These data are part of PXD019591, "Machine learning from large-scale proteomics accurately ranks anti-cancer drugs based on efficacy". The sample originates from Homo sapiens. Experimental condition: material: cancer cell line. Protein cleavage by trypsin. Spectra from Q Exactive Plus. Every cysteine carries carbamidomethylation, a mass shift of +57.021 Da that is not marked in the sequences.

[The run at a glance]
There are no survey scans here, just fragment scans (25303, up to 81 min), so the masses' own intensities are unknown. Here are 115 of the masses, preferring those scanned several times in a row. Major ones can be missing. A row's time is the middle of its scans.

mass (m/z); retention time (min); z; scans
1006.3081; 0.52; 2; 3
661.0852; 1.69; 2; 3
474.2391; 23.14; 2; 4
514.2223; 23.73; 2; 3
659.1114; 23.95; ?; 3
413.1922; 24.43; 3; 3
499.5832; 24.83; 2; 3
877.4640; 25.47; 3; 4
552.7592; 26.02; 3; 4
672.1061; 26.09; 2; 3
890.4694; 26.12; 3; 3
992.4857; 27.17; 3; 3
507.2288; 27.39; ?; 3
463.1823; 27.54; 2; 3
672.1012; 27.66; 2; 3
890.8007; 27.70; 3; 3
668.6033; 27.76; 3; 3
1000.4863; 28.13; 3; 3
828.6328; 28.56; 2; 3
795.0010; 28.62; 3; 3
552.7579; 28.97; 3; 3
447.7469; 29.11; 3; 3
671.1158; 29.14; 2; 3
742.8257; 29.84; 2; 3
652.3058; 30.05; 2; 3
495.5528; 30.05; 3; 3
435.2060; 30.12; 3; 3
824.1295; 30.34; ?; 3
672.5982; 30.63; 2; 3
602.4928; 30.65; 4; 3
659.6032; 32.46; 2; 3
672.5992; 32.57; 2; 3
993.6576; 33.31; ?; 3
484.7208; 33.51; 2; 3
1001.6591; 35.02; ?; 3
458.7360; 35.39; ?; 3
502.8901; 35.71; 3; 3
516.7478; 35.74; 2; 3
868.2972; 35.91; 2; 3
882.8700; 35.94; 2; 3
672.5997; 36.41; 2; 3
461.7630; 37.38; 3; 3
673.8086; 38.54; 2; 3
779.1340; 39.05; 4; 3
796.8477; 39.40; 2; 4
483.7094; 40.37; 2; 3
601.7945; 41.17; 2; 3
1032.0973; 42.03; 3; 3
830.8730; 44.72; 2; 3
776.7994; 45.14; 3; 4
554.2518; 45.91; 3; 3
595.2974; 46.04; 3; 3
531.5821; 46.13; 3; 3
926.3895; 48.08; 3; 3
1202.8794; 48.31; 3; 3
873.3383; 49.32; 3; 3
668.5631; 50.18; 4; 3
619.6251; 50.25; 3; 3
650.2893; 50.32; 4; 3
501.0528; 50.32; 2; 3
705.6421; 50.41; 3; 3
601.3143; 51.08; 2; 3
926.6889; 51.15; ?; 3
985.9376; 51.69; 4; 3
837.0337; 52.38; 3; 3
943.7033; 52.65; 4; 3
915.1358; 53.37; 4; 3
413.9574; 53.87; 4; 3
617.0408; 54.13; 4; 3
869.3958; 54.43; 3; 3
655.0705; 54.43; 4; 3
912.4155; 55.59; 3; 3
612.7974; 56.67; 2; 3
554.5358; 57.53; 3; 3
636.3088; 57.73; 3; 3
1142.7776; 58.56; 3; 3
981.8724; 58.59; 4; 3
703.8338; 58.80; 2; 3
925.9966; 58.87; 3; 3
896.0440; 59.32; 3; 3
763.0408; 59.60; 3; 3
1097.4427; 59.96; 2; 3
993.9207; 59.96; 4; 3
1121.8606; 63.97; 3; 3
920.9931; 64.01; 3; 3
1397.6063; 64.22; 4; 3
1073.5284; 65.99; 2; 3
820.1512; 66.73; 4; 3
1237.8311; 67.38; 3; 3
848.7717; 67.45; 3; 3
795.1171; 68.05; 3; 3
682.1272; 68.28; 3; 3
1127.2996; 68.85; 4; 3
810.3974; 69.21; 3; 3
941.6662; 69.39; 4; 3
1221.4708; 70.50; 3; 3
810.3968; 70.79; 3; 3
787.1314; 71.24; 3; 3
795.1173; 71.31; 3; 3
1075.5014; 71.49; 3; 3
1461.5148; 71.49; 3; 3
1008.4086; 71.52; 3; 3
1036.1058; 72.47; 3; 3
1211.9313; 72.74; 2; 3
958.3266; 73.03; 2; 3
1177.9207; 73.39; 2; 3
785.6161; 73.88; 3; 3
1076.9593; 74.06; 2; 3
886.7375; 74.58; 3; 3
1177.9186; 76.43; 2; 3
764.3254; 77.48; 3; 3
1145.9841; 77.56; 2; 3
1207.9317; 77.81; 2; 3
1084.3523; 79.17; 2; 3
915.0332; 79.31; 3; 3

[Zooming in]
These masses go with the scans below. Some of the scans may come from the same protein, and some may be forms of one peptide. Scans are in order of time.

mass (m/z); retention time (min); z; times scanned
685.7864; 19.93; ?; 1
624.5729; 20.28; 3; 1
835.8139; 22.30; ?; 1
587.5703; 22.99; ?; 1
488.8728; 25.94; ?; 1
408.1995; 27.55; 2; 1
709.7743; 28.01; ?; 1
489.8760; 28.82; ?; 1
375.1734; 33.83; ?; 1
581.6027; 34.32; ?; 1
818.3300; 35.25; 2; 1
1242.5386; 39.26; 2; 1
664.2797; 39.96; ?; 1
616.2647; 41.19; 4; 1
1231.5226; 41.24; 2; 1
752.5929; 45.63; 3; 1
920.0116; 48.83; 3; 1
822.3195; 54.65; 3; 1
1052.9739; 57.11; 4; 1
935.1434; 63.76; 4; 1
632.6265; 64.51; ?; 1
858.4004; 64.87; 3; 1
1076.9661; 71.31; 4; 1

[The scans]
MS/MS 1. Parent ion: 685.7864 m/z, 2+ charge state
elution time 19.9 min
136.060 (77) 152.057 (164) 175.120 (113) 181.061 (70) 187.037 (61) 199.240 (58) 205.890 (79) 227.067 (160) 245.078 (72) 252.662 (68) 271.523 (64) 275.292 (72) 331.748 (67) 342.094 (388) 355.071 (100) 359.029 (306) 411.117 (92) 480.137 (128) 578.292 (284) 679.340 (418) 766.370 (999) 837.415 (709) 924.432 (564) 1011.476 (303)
Fragment assignments:
y1	175.12
y5	578.29
y6	679.34
y7	766.37
y8	837.42
y10	1011.48
b2	245.08
b2-18	227.07
b3-18	342.09
Putative peptide: EDDSSASTSQSTR
Reliability: high, 99%
From: Eukaryotic translation initiation factor 4B (EIF4B, P23588)

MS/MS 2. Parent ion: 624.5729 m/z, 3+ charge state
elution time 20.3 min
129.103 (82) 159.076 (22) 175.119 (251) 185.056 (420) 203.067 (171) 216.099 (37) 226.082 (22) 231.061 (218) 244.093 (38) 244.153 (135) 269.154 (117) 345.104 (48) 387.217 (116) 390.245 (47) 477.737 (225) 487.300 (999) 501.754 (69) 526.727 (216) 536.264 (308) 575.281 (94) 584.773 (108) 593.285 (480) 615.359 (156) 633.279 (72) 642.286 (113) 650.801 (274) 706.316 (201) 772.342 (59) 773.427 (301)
Fragment assignments:
y1	175.12
y3	390.25
y4	487.30
y4^2+	244.15
y5	615.36
y7	773.43
y7^2+	387.22
y9^2+	501.75
b2	231.06
b3	345.10
y10-98^2+	536.26
y11-98^2+	593.29
y12-98^2+	650.80
y14-98^2+	772.34
a2	203.07
int GT	159.08
int NE-28	216.10
int NE-18	226.08
int NE	244.09
Putative peptide: DDNEDNS[+79.9663]NDGTQPSKR
Reliability: high, 99%
From: PHD finger protein 10 (PHF10, Q8WUB8)

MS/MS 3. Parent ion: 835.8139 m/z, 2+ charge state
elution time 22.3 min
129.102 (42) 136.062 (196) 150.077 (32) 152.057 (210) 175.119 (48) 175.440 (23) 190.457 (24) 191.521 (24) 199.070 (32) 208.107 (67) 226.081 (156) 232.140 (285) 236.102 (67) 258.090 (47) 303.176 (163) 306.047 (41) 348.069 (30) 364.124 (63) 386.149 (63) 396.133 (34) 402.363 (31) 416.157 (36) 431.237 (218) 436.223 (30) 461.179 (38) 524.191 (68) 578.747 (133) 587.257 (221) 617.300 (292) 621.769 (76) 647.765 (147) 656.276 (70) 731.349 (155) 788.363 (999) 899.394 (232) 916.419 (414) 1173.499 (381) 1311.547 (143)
Fragment assignments:
y1	175.12
y2	232.14
y3	303.18
y4	431.24
y6	617.30
y7	731.35
y8	788.36
y9	916.42
y11	1173.50
y11^2+	587.26
y9-17	899.39
y11-17^2+	578.75
y12-98^2+	621.77
b2-18	226.08
int PC	258.09
int PCQ	386.15
Putative peptide: ENSS[+79.9663]PCQGNGEQAGR
Reliability: high, 98%
From: BEN domain-containing protein 3 (BEND3, Q5T5X7)

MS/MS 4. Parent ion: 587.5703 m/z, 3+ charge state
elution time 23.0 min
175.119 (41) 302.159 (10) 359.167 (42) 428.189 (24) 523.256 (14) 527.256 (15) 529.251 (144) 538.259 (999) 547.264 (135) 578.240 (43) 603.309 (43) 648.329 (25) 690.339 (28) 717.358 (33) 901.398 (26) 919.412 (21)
Fragment assignments:
y7	603.31
y7^2+	302.16
y11^2+	578.24
y11-98^2+	529.25
Putative peptide: SQSSDTEQQS[+79.9663]PTSGGGK
Reliability: very low, 25%
Not ruled out: S[+79.9663]QSSDTEQQSPTSGGGK (very low, 15%); SQSS[+79.9663]DTEQQSPTSGGGK (very low, 10%); SQS[+79.9663]SDTEQQSPTSGGGK (very low, 5%)
From: Eukaryotic translation initiation factor 4B (EIF4B, P23588), if the peptide is right

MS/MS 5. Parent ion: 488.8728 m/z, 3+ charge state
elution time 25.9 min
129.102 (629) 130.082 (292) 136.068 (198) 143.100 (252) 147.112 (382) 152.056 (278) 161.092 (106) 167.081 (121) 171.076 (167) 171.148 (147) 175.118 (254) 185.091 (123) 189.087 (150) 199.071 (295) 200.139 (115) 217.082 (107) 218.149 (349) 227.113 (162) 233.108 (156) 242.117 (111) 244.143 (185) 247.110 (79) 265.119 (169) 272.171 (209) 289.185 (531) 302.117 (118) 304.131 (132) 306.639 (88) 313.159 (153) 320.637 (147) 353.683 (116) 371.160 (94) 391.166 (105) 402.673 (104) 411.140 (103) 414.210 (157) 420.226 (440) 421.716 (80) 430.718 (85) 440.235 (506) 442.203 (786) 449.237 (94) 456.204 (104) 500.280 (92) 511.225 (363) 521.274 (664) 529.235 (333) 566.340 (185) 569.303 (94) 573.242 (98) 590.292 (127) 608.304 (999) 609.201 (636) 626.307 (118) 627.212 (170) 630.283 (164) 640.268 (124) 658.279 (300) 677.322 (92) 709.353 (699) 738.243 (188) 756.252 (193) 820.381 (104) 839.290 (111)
Fragment assignments:
y1	147.11
y2	218.15
y3	289.19
y4	420.23
y5	521.27
y6	608.30
y7	709.35
b3	411.14
b5	627.21
b6	756.25
y1-18	129.10
y2-18	200.14
y6-18	590.29
y8-18	820.38
b2-17	227.11
b3-98	313.16
b4-98	442.20
b5-98	529.24
b5-18	609.20
b5-98^2+	265.12
b6-98	658.28
b6-18	738.24
b7-18	839.29
int TS-28	161.09
int TS-18	171.08
int TS	189.09
int ES-18	199.07
int ES	217.08
int TMA	304.13
int STMA	391.17
Putative peptide: SRS[+79.9663]ESETSTMAAK
Reliability: high, 98%
From: Protein ARK2N (ARK2N, Q96B23)

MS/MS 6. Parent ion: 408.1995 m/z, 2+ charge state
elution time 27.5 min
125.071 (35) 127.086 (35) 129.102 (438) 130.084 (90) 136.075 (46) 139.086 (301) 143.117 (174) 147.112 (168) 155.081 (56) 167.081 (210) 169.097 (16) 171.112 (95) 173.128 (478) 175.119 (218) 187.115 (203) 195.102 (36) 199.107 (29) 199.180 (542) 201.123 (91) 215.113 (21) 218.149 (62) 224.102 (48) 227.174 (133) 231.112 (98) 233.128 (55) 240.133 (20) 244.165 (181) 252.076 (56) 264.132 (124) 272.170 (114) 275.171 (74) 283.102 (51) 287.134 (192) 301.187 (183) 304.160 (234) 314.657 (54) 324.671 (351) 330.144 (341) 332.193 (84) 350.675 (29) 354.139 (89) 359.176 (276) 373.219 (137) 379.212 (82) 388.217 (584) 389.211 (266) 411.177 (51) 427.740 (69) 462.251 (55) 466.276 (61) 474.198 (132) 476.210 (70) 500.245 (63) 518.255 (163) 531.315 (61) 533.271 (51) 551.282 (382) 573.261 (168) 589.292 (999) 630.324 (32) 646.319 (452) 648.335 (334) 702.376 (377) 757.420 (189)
Fragment assignments: no assignments
Putative peptide: no peptide assigned

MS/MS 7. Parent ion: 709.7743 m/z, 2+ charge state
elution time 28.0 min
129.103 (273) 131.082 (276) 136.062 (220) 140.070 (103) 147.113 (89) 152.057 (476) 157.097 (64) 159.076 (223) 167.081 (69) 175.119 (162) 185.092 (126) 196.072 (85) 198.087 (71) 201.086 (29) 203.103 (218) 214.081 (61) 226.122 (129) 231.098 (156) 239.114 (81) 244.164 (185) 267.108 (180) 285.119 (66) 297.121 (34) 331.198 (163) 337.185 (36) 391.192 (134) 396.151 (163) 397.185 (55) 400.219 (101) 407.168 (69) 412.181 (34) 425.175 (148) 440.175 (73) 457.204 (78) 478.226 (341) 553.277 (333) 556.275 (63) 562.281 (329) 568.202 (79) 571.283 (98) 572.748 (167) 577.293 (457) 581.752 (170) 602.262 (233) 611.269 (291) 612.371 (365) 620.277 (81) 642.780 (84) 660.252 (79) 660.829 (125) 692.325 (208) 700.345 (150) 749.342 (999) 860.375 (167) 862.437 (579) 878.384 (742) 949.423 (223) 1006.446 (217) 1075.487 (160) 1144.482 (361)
Fragment assignments:
y1	175.12
y3	391.19
y4	478.23
y5	577.29
y6	692.33
y7	749.34
y8	878.38
y9	949.42
y10	1006.45
b2	159.08
y8-18	860.38
y12-98^2+	581.75
a2	131.08
Putative peptide: SASS[+79.9663]GAEGDVSSER
Reliability: medium, 65%
Not ruled out: SAS[+79.9663]SGAEGDVSSER (very low, 30%)
From: D-aminoacyl-tRNA deacylase 1 (DTD1, Q8TEA8)

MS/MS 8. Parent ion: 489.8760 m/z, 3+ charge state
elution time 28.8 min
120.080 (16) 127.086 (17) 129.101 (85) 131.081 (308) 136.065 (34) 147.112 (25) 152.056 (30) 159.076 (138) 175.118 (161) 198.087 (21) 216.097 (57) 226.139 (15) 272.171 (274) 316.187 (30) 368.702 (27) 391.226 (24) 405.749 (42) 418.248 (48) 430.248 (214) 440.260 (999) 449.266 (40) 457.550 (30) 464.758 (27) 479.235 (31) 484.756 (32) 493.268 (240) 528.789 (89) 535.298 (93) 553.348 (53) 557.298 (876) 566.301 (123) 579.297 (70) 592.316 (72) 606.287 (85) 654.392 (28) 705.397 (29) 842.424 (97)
Fragment assignments:
y1	175.12
y2	272.17
y8^2+	479.24
b2	159.08
b3	216.10
y5-98	535.30
y8-98^2+	430.25
y12-98^2+	606.29
b3-18	198.09
a2	131.08
Putative peptide: SAGAGS[+79.9663]PARPPS[+79.9663]PR
Reliability: fairly high, 90%
From: U7 snRNA-associated Sm-like protein LSm11 (LSM11, P83369)

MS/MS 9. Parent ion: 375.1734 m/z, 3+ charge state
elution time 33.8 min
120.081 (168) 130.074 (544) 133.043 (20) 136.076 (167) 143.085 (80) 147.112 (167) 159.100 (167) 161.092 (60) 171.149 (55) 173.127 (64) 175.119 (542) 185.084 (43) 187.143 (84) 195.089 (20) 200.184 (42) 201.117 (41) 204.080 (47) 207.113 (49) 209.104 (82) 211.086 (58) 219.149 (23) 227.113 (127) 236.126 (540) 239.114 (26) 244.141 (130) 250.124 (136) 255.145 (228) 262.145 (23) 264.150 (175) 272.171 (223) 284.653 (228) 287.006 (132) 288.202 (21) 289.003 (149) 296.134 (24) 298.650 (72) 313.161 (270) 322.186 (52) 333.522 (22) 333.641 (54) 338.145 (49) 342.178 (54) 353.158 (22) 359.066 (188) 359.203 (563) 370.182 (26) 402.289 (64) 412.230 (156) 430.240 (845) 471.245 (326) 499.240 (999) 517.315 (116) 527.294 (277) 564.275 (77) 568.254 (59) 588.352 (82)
Fragment assignments:
y1	175.12
y2	272.17
y3	359.20
y4	430.24
y5	527.29
y5^2+	264.15
b2	244.14
y2-17	255.15
y3-17	342.18
y4-18	412.23
y4-17^2+	207.11
b2-17	227.11
b3-98	313.16
b4-98	499.24
b4-98^2+	250.12
b5-98^2+	298.65
Putative peptide: SRS[+79.9663]WPASPR
Reliability: high, 98%
From: Prostate tumor-overexpressed gene 1 protein (PTOV1, Q86YD1)

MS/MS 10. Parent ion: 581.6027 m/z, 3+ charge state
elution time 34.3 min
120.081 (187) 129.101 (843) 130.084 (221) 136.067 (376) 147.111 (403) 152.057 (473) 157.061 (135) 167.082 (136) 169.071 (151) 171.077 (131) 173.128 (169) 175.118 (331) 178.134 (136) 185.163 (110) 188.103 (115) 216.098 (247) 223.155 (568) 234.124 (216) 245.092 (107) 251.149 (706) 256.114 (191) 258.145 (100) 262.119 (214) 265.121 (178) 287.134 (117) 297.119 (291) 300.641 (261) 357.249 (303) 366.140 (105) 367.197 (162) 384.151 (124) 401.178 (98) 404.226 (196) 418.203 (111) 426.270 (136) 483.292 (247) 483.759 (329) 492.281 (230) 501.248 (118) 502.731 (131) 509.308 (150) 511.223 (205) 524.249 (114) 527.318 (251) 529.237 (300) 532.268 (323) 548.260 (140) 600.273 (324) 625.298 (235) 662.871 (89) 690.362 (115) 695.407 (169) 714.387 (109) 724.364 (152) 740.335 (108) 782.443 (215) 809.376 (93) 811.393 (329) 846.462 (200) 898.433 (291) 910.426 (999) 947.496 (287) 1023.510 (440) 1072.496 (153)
Fragment assignments:
y1	147.11
y3	357.25
y4	524.25
y5	625.30
y6	724.36
y7	811.39
y8	898.43
y10	1072.50
b4	401.18
b5	529.24
b6	600.27
y1-18	129.10
y1-17	130.08
y4-98	426.27
y5-98	527.32
b3-17	297.12
b4-17	384.15
b5-18	511.22
b8-18	740.34
int SQA	287.13
Putative peptide: QGQSQAASSSSVTS[+79.9663]PIK
Reliability: high, 99%
From: Cyclin-T2 (CCNT2, O60583)

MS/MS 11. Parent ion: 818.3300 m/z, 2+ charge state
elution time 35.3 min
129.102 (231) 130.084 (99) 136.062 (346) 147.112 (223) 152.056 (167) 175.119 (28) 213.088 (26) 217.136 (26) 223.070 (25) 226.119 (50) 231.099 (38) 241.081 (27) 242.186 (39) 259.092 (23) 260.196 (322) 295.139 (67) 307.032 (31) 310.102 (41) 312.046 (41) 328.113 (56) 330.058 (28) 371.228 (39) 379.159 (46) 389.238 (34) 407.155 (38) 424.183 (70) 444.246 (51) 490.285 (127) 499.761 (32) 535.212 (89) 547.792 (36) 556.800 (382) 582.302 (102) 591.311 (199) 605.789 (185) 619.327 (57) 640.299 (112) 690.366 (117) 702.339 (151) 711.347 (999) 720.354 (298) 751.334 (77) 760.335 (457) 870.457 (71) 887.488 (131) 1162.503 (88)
Fragment assignments:
y1	147.11
y2	260.20
y3	389.24
y4	490.29
y5	619.33
y6	690.37
y10^2+	605.79
b2	259.09
y1-18	129.10
y1-17	130.08
y2-18	242.19
y3-18	371.23
y8-98	887.49
y8-98^2+	444.25
y10-98^2+	556.80
y11-98^2+	640.30
b2-18	241.08
b3-98	328.11
a2	231.10
Putative peptide: EES[+79.9663]PQS[+79.9663]KAETELK
Reliability: high, 99%
From: Protein 4.1 (EPB41, P11171)

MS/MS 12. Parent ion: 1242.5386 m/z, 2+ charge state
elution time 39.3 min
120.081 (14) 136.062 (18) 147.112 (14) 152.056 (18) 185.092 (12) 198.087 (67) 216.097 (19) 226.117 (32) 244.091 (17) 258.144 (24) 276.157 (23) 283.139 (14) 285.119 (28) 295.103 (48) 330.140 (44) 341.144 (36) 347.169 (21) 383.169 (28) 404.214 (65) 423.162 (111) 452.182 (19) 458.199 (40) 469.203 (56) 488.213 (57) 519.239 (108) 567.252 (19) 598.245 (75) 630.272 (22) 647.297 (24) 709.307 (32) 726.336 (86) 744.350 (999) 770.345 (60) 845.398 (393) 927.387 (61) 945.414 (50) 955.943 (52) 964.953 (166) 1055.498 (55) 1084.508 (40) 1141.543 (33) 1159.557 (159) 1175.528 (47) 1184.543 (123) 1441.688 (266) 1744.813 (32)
Fragment assignments:
y1	147.11
y2	276.16
y3	404.21
y4	519.24
y5	647.30
y6	744.35
y7	845.40
y10	1159.56
y13	1441.69
b4	330.14
b5	458.20
y2-18	258.14
y5-17	630.27
y6-18	726.34
y9-17	1055.50
y10-18	1141.54
y16-98	1744.81
y18-98^2+	964.95
int PS	185.09
int SQ-18	198.09
int SQ	216.10
int QP	226.12
int QD	244.09
int PGQ	283.14
int PQD	341.14
int PQDQ	469.20
int PQDQE	598.25
Imm-F	120.08
Putative peptide: QGGSQPSSFS[+79.9663]PGQSQVTPQDQEK
Reliability: medium, 65%
Not ruled out: QGGSQPSS[+79.9663]FSPGQSQVTPQDQEK (very low, 20%); QGGSQPS[+79.9663]SFSPGQSQVTPQDQEK (very low, 10%)
From: Cleavage stimulation factor subunit 2 tau variant (CSTF2T, Q9H0L4)

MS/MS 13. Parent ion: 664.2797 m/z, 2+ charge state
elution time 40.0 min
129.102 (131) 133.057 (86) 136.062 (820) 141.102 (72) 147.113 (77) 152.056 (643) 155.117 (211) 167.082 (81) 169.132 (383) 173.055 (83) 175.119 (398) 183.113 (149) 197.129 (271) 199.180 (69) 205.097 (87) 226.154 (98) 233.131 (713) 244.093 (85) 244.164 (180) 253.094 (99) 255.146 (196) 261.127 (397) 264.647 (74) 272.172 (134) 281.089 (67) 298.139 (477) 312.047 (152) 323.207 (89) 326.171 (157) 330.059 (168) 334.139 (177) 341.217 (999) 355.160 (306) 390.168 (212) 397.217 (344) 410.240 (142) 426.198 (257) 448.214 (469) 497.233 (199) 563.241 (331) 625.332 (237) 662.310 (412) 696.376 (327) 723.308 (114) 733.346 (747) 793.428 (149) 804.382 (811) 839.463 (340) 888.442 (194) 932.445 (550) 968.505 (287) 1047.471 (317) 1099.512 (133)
Fragment assignments:
y1	175.12
y4	448.21
y5	563.24
y6	662.31
y7	733.35
y8	804.38
y10	932.45
y11	1047.47
b2	281.09
b2-98	183.11
b3-98	298.14
b4-98	355.16
b5-98	426.20
b6-98	497.23
a2	253.09
int DGA	244.09
Putative peptide: S[+79.9663]LDGAAAVDSADR
Reliability: high, 99%
From: Protein 4.1 (EPB41, P11171)

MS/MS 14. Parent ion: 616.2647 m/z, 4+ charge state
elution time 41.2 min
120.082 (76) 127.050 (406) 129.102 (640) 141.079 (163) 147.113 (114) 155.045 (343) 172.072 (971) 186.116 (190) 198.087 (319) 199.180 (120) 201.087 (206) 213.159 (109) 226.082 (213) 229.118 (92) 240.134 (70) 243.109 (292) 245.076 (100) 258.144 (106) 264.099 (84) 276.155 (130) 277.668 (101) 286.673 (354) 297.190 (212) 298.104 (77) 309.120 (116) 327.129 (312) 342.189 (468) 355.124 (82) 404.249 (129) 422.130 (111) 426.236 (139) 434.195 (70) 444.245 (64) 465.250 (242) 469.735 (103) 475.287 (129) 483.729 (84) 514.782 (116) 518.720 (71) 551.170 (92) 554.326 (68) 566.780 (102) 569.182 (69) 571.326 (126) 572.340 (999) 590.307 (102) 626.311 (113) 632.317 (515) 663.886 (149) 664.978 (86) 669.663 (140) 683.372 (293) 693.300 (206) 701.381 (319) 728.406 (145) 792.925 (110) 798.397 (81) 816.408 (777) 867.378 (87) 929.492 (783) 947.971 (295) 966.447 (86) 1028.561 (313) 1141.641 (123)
Fragment assignments:
y1	147.11
y2	276.16
y3	404.25
y4	475.29
y5	572.34
y5^2+	286.67
y6	701.38
y7	816.41
y8	929.49
y8^2+	465.25
y9	1028.56
y9^2+	514.78
y10	1141.64
y10^2+	571.33
y12^2+	663.89
y13^2+	728.41
y14^2+	792.93
b2	172.07
b3	243.11
y1-18	129.10
y2-18	258.14
y5-18	554.33
y5-18^2+	277.67
y6-18	683.37
y6-18^2+	342.19
y7-18	798.40
b2-17	155.05
b3-17	226.08
b4-17	355.12
int AE	201.09
int LV	213.16
int ID	229.12
int DE	245.08
int PAK	297.19
int EPAK	426.24
Putative peptide: GNAEGS[+79.9663]S[+79.9663]DEEGKLVIDEPAKEK
Reliability: high, 99%
From: Hepatoma-derived growth factor (HDGF, P51858)

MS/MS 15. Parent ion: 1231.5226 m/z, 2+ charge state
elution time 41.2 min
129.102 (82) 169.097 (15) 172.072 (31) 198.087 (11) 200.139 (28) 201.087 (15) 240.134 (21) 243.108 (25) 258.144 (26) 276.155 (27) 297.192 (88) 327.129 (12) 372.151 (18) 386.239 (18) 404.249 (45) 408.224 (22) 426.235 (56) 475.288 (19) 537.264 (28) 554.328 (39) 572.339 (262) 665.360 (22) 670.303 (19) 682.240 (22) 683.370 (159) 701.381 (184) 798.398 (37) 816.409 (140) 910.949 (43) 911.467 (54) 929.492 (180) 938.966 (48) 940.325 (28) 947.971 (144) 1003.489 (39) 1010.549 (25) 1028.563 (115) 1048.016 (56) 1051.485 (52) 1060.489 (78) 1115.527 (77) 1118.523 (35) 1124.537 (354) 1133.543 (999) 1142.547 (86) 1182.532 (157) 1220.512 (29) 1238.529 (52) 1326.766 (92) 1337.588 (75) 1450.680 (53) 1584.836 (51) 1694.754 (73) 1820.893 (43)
The same neutral mass as scan 14, at another charge and at about the same time. Recurring here: that scan's y2, y3, y4, y5, y6, y7, y8 and y9.
Fragment assignments:
y2	276.16
y3	404.25
y4	475.29
y5	572.34
y6	701.38
y7	816.41
y8	929.49
y9	1028.56
y12	1326.77
y14	1584.84
b2	172.07
b3	243.11
b4	372.15
y1-18	129.10
y2-18	258.14
y3-18	386.24
y5-18	554.33
y6-18	683.37
y7-18	798.40
y9-18	1010.55
prec-98^2+	1182.53
int PAK	297.19
int EPAK	426.24
Putative peptide: GNAEGS[+79.9663]S[+79.9663]DEEGKLVIDEPAKEK
Reliability: high, 99%
From: Hepatoma-derived growth factor (HDGF, P51858)

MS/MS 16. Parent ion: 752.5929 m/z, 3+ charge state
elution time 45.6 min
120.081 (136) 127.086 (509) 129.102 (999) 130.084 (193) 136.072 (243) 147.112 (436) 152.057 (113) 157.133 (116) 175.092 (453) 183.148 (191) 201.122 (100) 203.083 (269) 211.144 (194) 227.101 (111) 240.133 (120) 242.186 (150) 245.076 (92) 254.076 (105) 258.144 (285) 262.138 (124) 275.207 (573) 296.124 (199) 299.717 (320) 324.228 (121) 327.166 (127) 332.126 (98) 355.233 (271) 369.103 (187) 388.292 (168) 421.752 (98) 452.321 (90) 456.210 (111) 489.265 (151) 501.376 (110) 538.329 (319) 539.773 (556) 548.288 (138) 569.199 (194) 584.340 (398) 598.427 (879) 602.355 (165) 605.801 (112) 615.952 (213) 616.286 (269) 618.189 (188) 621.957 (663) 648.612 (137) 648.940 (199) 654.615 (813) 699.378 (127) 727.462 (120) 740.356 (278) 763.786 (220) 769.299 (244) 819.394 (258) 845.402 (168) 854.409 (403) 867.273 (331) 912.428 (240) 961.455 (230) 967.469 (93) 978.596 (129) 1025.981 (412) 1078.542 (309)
Fragment assignments:
y1	147.11
y2	275.21
y3	388.29
y4	501.38
y5	598.43
y5^2+	299.72
y6	727.46
y7^2+	421.75
b2	258.14
y1-18	129.10
y1-17	130.08
y6-18^2+	355.23
b2-18	240.13
b3-98	327.17
b4-98	456.21
b7-98	867.27
int PLI	324.23
int PLIK	452.32
Putative peptide: KES[+79.9663]ES[+79.9663]EDS[+79.9663]S[+79.9663]DDEPLIKK
Reliability: fairly high, 95%
From: Protein DEK (DEK, P35659)

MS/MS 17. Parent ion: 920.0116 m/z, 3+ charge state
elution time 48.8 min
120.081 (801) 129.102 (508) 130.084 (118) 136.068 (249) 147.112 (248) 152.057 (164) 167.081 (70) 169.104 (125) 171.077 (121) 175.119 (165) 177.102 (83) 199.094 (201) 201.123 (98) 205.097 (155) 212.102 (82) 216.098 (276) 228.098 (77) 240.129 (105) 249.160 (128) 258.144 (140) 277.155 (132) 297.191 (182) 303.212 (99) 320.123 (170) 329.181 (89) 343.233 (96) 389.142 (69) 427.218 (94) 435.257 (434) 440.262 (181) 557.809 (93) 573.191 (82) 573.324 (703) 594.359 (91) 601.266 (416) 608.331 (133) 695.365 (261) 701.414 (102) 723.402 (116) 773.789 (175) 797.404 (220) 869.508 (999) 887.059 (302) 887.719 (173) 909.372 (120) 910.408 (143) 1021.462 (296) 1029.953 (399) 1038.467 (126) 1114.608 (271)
Fragment assignments:
y1	147.11
y5	573.32
y6	701.41
y8	869.51
y8^2+	435.26
y11	1114.61
y11^2+	557.81
y12^2+	608.33
y14^2+	695.37
y16^2+	797.40
b2	205.10
b3	320.12
y1-18	129.10
y1-17	130.08
y2-18	258.14
b4-98	389.14
a2	177.10
int TV	201.12
int PAK	297.19
int PTVE	427.22
int PAKPTV	594.36
Imm-F	120.08
Putative peptide: FGDS[+79.9663]S[+79.9663]DS[+79.9663]DNGFSSTGSTPAKPTVEK
Reliability: low, 60%
From: m7GpppN-mRNA hydrolase (DCP2, Q8IU60), if the peptide is right

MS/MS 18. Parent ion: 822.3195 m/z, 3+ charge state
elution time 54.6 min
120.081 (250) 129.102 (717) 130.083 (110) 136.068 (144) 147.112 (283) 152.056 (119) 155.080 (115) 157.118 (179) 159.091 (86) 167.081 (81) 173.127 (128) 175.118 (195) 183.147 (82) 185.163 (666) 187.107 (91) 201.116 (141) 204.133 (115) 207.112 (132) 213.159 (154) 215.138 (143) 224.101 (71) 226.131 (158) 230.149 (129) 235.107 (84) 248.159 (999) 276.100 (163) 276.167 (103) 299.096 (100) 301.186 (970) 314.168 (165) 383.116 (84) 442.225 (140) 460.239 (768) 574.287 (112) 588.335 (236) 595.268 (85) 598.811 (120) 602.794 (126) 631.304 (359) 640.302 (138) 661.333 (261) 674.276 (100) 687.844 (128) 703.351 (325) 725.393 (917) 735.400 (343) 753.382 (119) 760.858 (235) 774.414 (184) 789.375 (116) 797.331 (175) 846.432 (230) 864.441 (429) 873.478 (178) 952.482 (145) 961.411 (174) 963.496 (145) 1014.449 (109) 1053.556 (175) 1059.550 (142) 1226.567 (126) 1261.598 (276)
Fragment assignments:
y1	147.11
y2	248.16
y4	460.24
y5	588.34
y6	735.40
y7	864.44
b2	213.16
y1-18	129.10
y2-18	230.15
y4-18	442.23
y7-18	846.43
y10-98^2+	574.29
y11-98^2+	602.79
y12-98	1261.60
y12-98^2+	631.30
y13-98^2+	687.84
a2	185.16
int FK	276.17
Imm-F	120.08
Putative peptide: VIS[+79.9663]DS[+79.9663]ESDIGGS[+79.9663]DVEFKPDTK
Reliability: very low, 35%
Not ruled out: VIS[+79.9663]DSES[+79.9663]DIGGS[+79.9663]DVEFKPDTK (very low, 30%); VISDS[+79.9663]ES[+79.9663]DIGGS[+79.9663]DVEFKPDTK (very low, 30%)
From: DNA mismatch repair protein Msh6 (MSH6, P52701)

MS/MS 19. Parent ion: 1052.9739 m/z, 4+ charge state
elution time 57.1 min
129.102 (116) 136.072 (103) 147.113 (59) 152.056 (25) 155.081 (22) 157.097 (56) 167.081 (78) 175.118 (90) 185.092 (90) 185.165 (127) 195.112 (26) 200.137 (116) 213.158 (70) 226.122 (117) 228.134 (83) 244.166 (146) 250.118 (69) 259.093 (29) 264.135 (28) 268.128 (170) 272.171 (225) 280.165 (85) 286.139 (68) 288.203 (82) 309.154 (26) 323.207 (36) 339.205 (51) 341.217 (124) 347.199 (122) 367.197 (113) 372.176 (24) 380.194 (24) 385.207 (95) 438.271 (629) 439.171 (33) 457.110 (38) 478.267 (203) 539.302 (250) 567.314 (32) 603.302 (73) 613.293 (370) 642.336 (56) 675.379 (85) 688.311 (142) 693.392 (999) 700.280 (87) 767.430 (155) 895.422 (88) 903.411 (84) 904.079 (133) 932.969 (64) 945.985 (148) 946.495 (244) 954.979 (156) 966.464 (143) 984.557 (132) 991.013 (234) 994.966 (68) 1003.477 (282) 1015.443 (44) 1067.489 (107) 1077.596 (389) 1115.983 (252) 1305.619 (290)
Fragment assignments:
y1	147.11
y2	244.17
y3	341.22
y4	438.27
y7	693.39
y7^2+	347.20
y11	1077.60
y11^2+	539.30
b2	213.16
y1-18	129.10
y3-18	323.21
y7-18	675.38
a2	185.17
int PST-18	268.13
int PST	286.14
int PGPQ	380.19
int PSTV	385.21
Putative peptide: VLPS[+79.9663]ISLS[+79.9663]PGPQPPKS[+79.9663]PGPHSEEEDEAEPSTVPGTPPPK
Reliability: very low, 15%
Not ruled out: VLPSIS[+79.9663]LS[+79.9663]PGPQPPKS[+79.9663]PGPHSEEEDEAEPSTVPGTPPPK (very low, 15%); VLPSISLS[+79.9663]PGPQPPKS[+79.9663]PGPHS[+79.9663]EEEDEAEPSTVPGTPPPK (very low, 5%)
From: Cell cycle checkpoint control protein RAD9A (RAD9A, Q99638), if the peptide is right

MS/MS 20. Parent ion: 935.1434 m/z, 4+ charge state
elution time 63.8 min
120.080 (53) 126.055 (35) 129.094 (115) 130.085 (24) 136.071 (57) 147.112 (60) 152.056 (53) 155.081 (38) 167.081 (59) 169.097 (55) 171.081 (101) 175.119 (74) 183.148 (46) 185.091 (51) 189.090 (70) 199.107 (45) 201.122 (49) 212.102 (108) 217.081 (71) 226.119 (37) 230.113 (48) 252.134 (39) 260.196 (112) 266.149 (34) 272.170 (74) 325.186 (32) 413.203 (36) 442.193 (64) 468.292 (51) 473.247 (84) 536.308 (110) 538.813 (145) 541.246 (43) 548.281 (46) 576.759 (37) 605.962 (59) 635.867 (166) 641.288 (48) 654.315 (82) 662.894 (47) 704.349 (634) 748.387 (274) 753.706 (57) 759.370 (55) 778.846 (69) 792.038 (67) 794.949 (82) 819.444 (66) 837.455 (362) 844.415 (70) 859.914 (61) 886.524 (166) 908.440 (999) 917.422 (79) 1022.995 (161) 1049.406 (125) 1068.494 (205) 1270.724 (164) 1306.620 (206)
Fragment assignments:
y1	147.11
y2	260.20
y4	536.31
y6	748.39
y14^2+	859.91
y15^2+	908.44
y15^3+	605.96
y17^2+	1023.00
b2	217.08
y1-17	130.09
a2	189.09
Imm-F	120.08
Putative peptide: TDPS[+79.9663]LDLHS[+79.9663]LSS[+79.9663]AETQPAQEELREDPDFEIK
Reliability: very low, 25%
Not ruled out: TDPS[+79.9663]LDLHSLS[+79.9663]S[+79.9663]AETQPAQEELREDPDFEIK (very low, 20%); TDPS[+79.9663]LDLHS[+79.9663]LS[+79.9663]SAETQPAQEELREDPDFEIK (very low, 20%); TDPSLDLHS[+79.9663]LS[+79.9663]S[+79.9663]AETQPAQEELREDPDFEIK (very low, 10%)
From: Protein 4.1 (EPB41, P11171), if the peptide is right

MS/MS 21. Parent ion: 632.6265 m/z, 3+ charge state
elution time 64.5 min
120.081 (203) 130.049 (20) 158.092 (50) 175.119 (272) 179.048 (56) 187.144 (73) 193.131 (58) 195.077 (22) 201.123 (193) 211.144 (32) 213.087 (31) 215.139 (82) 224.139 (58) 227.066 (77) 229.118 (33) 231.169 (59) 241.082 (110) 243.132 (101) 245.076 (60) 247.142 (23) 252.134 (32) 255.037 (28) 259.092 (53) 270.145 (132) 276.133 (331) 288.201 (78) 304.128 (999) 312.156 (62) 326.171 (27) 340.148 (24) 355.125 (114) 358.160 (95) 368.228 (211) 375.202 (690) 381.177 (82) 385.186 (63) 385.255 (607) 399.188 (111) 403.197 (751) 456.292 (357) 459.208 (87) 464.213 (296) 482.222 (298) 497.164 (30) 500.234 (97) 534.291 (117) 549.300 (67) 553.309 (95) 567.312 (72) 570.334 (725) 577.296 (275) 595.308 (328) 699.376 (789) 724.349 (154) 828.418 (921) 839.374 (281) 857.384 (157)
Fragment assignments:
y1	175.12
y2	288.20
y3	385.26
y3^2+	193.13
y4	456.29
y5	570.33
y6	699.38
y7	828.42
b2	255.04
b4	497.16
y1-17	158.09
y3-17	368.23
y5-17	553.31
b3-98	270.15
b4-98	399.19
b5-98	500.23
b8-98	857.38
int TL-28	187.14
int SL	201.12
int PL	211.14
int TL	215.14
int ED-18	227.07
int DI	229.12
int EE-18	241.08
int LE	243.13
int ED	245.08
int EE	259.09
int LED-18	340.15
int LED	358.16
int TLED	459.21
Putative peptide: S[+79.9663]SLETLEDIEENAPLR
Reliability: low, 60%
Not ruled out: SS[+79.9663]LETLEDIEENAPLR (very low, 35%)
From: CDK5 and ABL1 enzyme substrate 1 (CABLES1, Q8TDN4)

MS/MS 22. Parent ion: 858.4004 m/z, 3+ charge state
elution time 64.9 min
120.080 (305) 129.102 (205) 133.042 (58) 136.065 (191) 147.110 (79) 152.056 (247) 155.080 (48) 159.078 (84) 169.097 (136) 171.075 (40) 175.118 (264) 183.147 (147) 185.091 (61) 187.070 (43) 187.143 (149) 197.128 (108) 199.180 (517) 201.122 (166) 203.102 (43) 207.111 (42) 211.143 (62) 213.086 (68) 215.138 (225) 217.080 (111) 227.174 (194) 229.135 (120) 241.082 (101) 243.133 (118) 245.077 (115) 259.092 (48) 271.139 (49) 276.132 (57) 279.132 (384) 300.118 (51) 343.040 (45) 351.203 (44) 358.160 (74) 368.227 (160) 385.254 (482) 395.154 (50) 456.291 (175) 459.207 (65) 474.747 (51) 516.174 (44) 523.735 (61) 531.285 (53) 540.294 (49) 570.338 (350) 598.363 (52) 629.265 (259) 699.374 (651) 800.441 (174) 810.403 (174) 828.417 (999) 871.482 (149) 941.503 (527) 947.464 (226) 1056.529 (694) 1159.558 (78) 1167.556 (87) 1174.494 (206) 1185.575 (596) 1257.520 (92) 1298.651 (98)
Fragment assignments:
y1	175.12
y3	385.25
y4	456.29
y5	570.34
y6	699.37
y7	828.42
y8	941.50
y9	1056.53
y10	1185.58
y11	1298.65
b2	227.17
b5	598.36
b9	1174.49
y3-17	368.23
y7-18	810.40
y10-18	1167.56
b8-98	947.46
b10-18	1257.52
b10-18^2+	629.27
a2	199.18
int AP	169.10
int PL-28	183.15
int TL-28	187.14
int TL-18	197.13
int IS	201.12
int PL	211.14
int TL	215.14
int ED-28	217.08
int EE-18	241.08
int LE	243.13
int ED	245.08
int EE	259.09
int LED	358.16
int TLED	459.21
Putative peptide: LISQRS[+79.9663]S[+79.9663]LETLEDIEENAPLR
Reliability: medium, 80%
Not ruled out: LIS[+79.9663]QRSS[+79.9663]LETLEDIEENAPLR (very low, 10%); LIS[+79.9663]QRS[+79.9663]SLETLEDIEENAPLR (very low, 5%)
From: CDK5 and ABL1 enzyme substrate 1 (CABLES1, Q8TDN4)

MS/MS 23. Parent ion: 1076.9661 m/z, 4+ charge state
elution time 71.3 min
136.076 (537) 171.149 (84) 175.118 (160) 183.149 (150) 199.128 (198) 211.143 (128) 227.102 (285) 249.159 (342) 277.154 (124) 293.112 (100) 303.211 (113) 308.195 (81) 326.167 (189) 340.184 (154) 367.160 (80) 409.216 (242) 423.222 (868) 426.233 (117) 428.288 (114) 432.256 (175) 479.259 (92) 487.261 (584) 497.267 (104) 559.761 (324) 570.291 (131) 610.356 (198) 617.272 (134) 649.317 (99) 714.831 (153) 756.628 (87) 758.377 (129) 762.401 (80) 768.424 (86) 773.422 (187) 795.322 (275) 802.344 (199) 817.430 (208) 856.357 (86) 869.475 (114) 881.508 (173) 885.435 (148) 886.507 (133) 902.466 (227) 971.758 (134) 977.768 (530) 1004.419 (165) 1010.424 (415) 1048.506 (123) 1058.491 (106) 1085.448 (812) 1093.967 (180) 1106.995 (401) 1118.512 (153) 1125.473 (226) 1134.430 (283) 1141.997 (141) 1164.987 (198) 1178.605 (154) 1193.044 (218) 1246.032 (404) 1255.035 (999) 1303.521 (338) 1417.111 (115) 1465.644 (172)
Fragment assignments:
y1	175.12
y2	303.21
y3	432.26
y7	817.43
y7^2+	409.22
y10	1118.51
y10^2+	559.76
y11^2+	617.27
b2	277.15
b7	773.42
b8	886.51
b10	1178.61
y15-98^2+	795.32
y21-98^2+	1134.43
b8-17	869.48
a2	249.16
int PPL	308.20
int PLD	326.17
int PEL	340.18
int PPLD	423.22
int PLNT	426.23
int PLNTA	497.27
int PLNTAL	610.36
int PPLDPE	649.32
Imm-Y	136.08
Putative peptide: YLPLNTALYEPPLDPELPALDS[+79.9663]DGDS[+79.9663]DDGEDGRGDEKR
Reliability: fairly high, 90%
From: PHD finger protein 10 (PHF10, Q8WUB8)

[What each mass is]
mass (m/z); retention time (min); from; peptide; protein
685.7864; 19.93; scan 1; EDDSSASTSQSTR; EIF4B
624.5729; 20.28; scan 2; DDNEDNS[+79.9663]NDGTQPSKR; PHF10
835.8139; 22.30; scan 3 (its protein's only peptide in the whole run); ENSS[+79.9663]PCQGNGEQAGR; BEND3 (rests on one peptide)
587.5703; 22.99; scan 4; SQSSDTEQQS[+79.9663]PTSGGGK (only a guess); EIF4B, if the peptide is right
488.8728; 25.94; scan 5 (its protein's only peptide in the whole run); SRS[+79.9663]ESETSTMAAK; ARK2N (rests on one peptide)
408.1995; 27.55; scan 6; unknown; -
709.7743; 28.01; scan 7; SASS[+79.9663]GAEGDVSSER (site uncertain); DTD1
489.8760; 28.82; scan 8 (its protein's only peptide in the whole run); SAGAGS[+79.9663]PARPPS[+79.9663]PR; LSM11 (rests on one peptide)
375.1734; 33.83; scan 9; SRS[+79.9663]WPASPR; PTOV1
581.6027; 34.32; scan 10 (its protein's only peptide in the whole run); QGQSQAASSSSVTS[+79.9663]PIK; CCNT2 (rests on one peptide)
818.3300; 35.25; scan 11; EES[+79.9663]PQS[+79.9663]KAETELK; EPB41
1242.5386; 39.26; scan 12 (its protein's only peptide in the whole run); QGGSQPSSFS[+79.9663]PGQSQVTPQDQEK (site uncertain); CSTF2T (rests on one peptide)
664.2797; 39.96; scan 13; S[+79.9663]LDGAAAVDSADR; EPB41
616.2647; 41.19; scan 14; GNAEGS[+79.9663]S[+79.9663]DEEGKLVIDEPAKEK; HDGF
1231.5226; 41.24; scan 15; GNAEGS[+79.9663]S[+79.9663]DEEGKLVIDEPAKEK; HDGF
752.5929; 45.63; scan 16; KES[+79.9663]ES[+79.9663]EDS[+79.9663]S[+79.9663]DDEPLIKK; DEK
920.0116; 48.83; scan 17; FGDS[+79.9663]S[+79.9663]DS[+79.9663]DNGFSSTGSTPAKPTVEK (uncertain); DCP2, if the peptide is right
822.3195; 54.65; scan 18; VIS[+79.9663]DS[+79.9663]ESDIGGS[+79.9663]DVEFKPDTK (site uncertain); MSH6
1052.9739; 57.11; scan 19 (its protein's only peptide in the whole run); VLPS[+79.9663]ISLS[+79.9663]PGPQPPKS[+79.9663]PGPHSEEEDEAEPSTVPGTPPPK (only a guess); RAD9A, if the peptide is right (rests on one peptide)
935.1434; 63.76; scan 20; TDPS[+79.9663]LDLHS[+79.9663]LSS[+79.9663]AETQPAQEELREDPDFEIK (only a guess); EPB41, if the peptide is right
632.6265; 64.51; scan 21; S[+79.9663]SLETLEDIEENAPLR (site uncertain); CABLES1
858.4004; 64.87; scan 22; LISQRS[+79.9663]S[+79.9663]LETLEDIEENAPLR (site uncertain); CABLES1
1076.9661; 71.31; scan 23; YLPLNTALYEPPLDPELPALDS[+79.9663]DGDS[+79.9663]DDGEDGRGDEKR; PHF10

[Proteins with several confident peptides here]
- Scans 2 and 23: 2 peptides of PHD finger protein 10 (PHF10, Q8WUB8). These scans cover residues 30-45 and 276-313 of its 498 residues.
- Scans 11 and 13: 2 peptides of Protein 4.1 (EPB41, P11171). These scans cover residues 186-198 and 542-554 of its 864 residues. Scan 20 may belong here too.
- Scans 21 and 22: 2 peptides of CDK5 and ABL1 enzyme substrate 1 (CABLES1, Q8TDN4). These scans cover residues 285-305 of its 633 residues.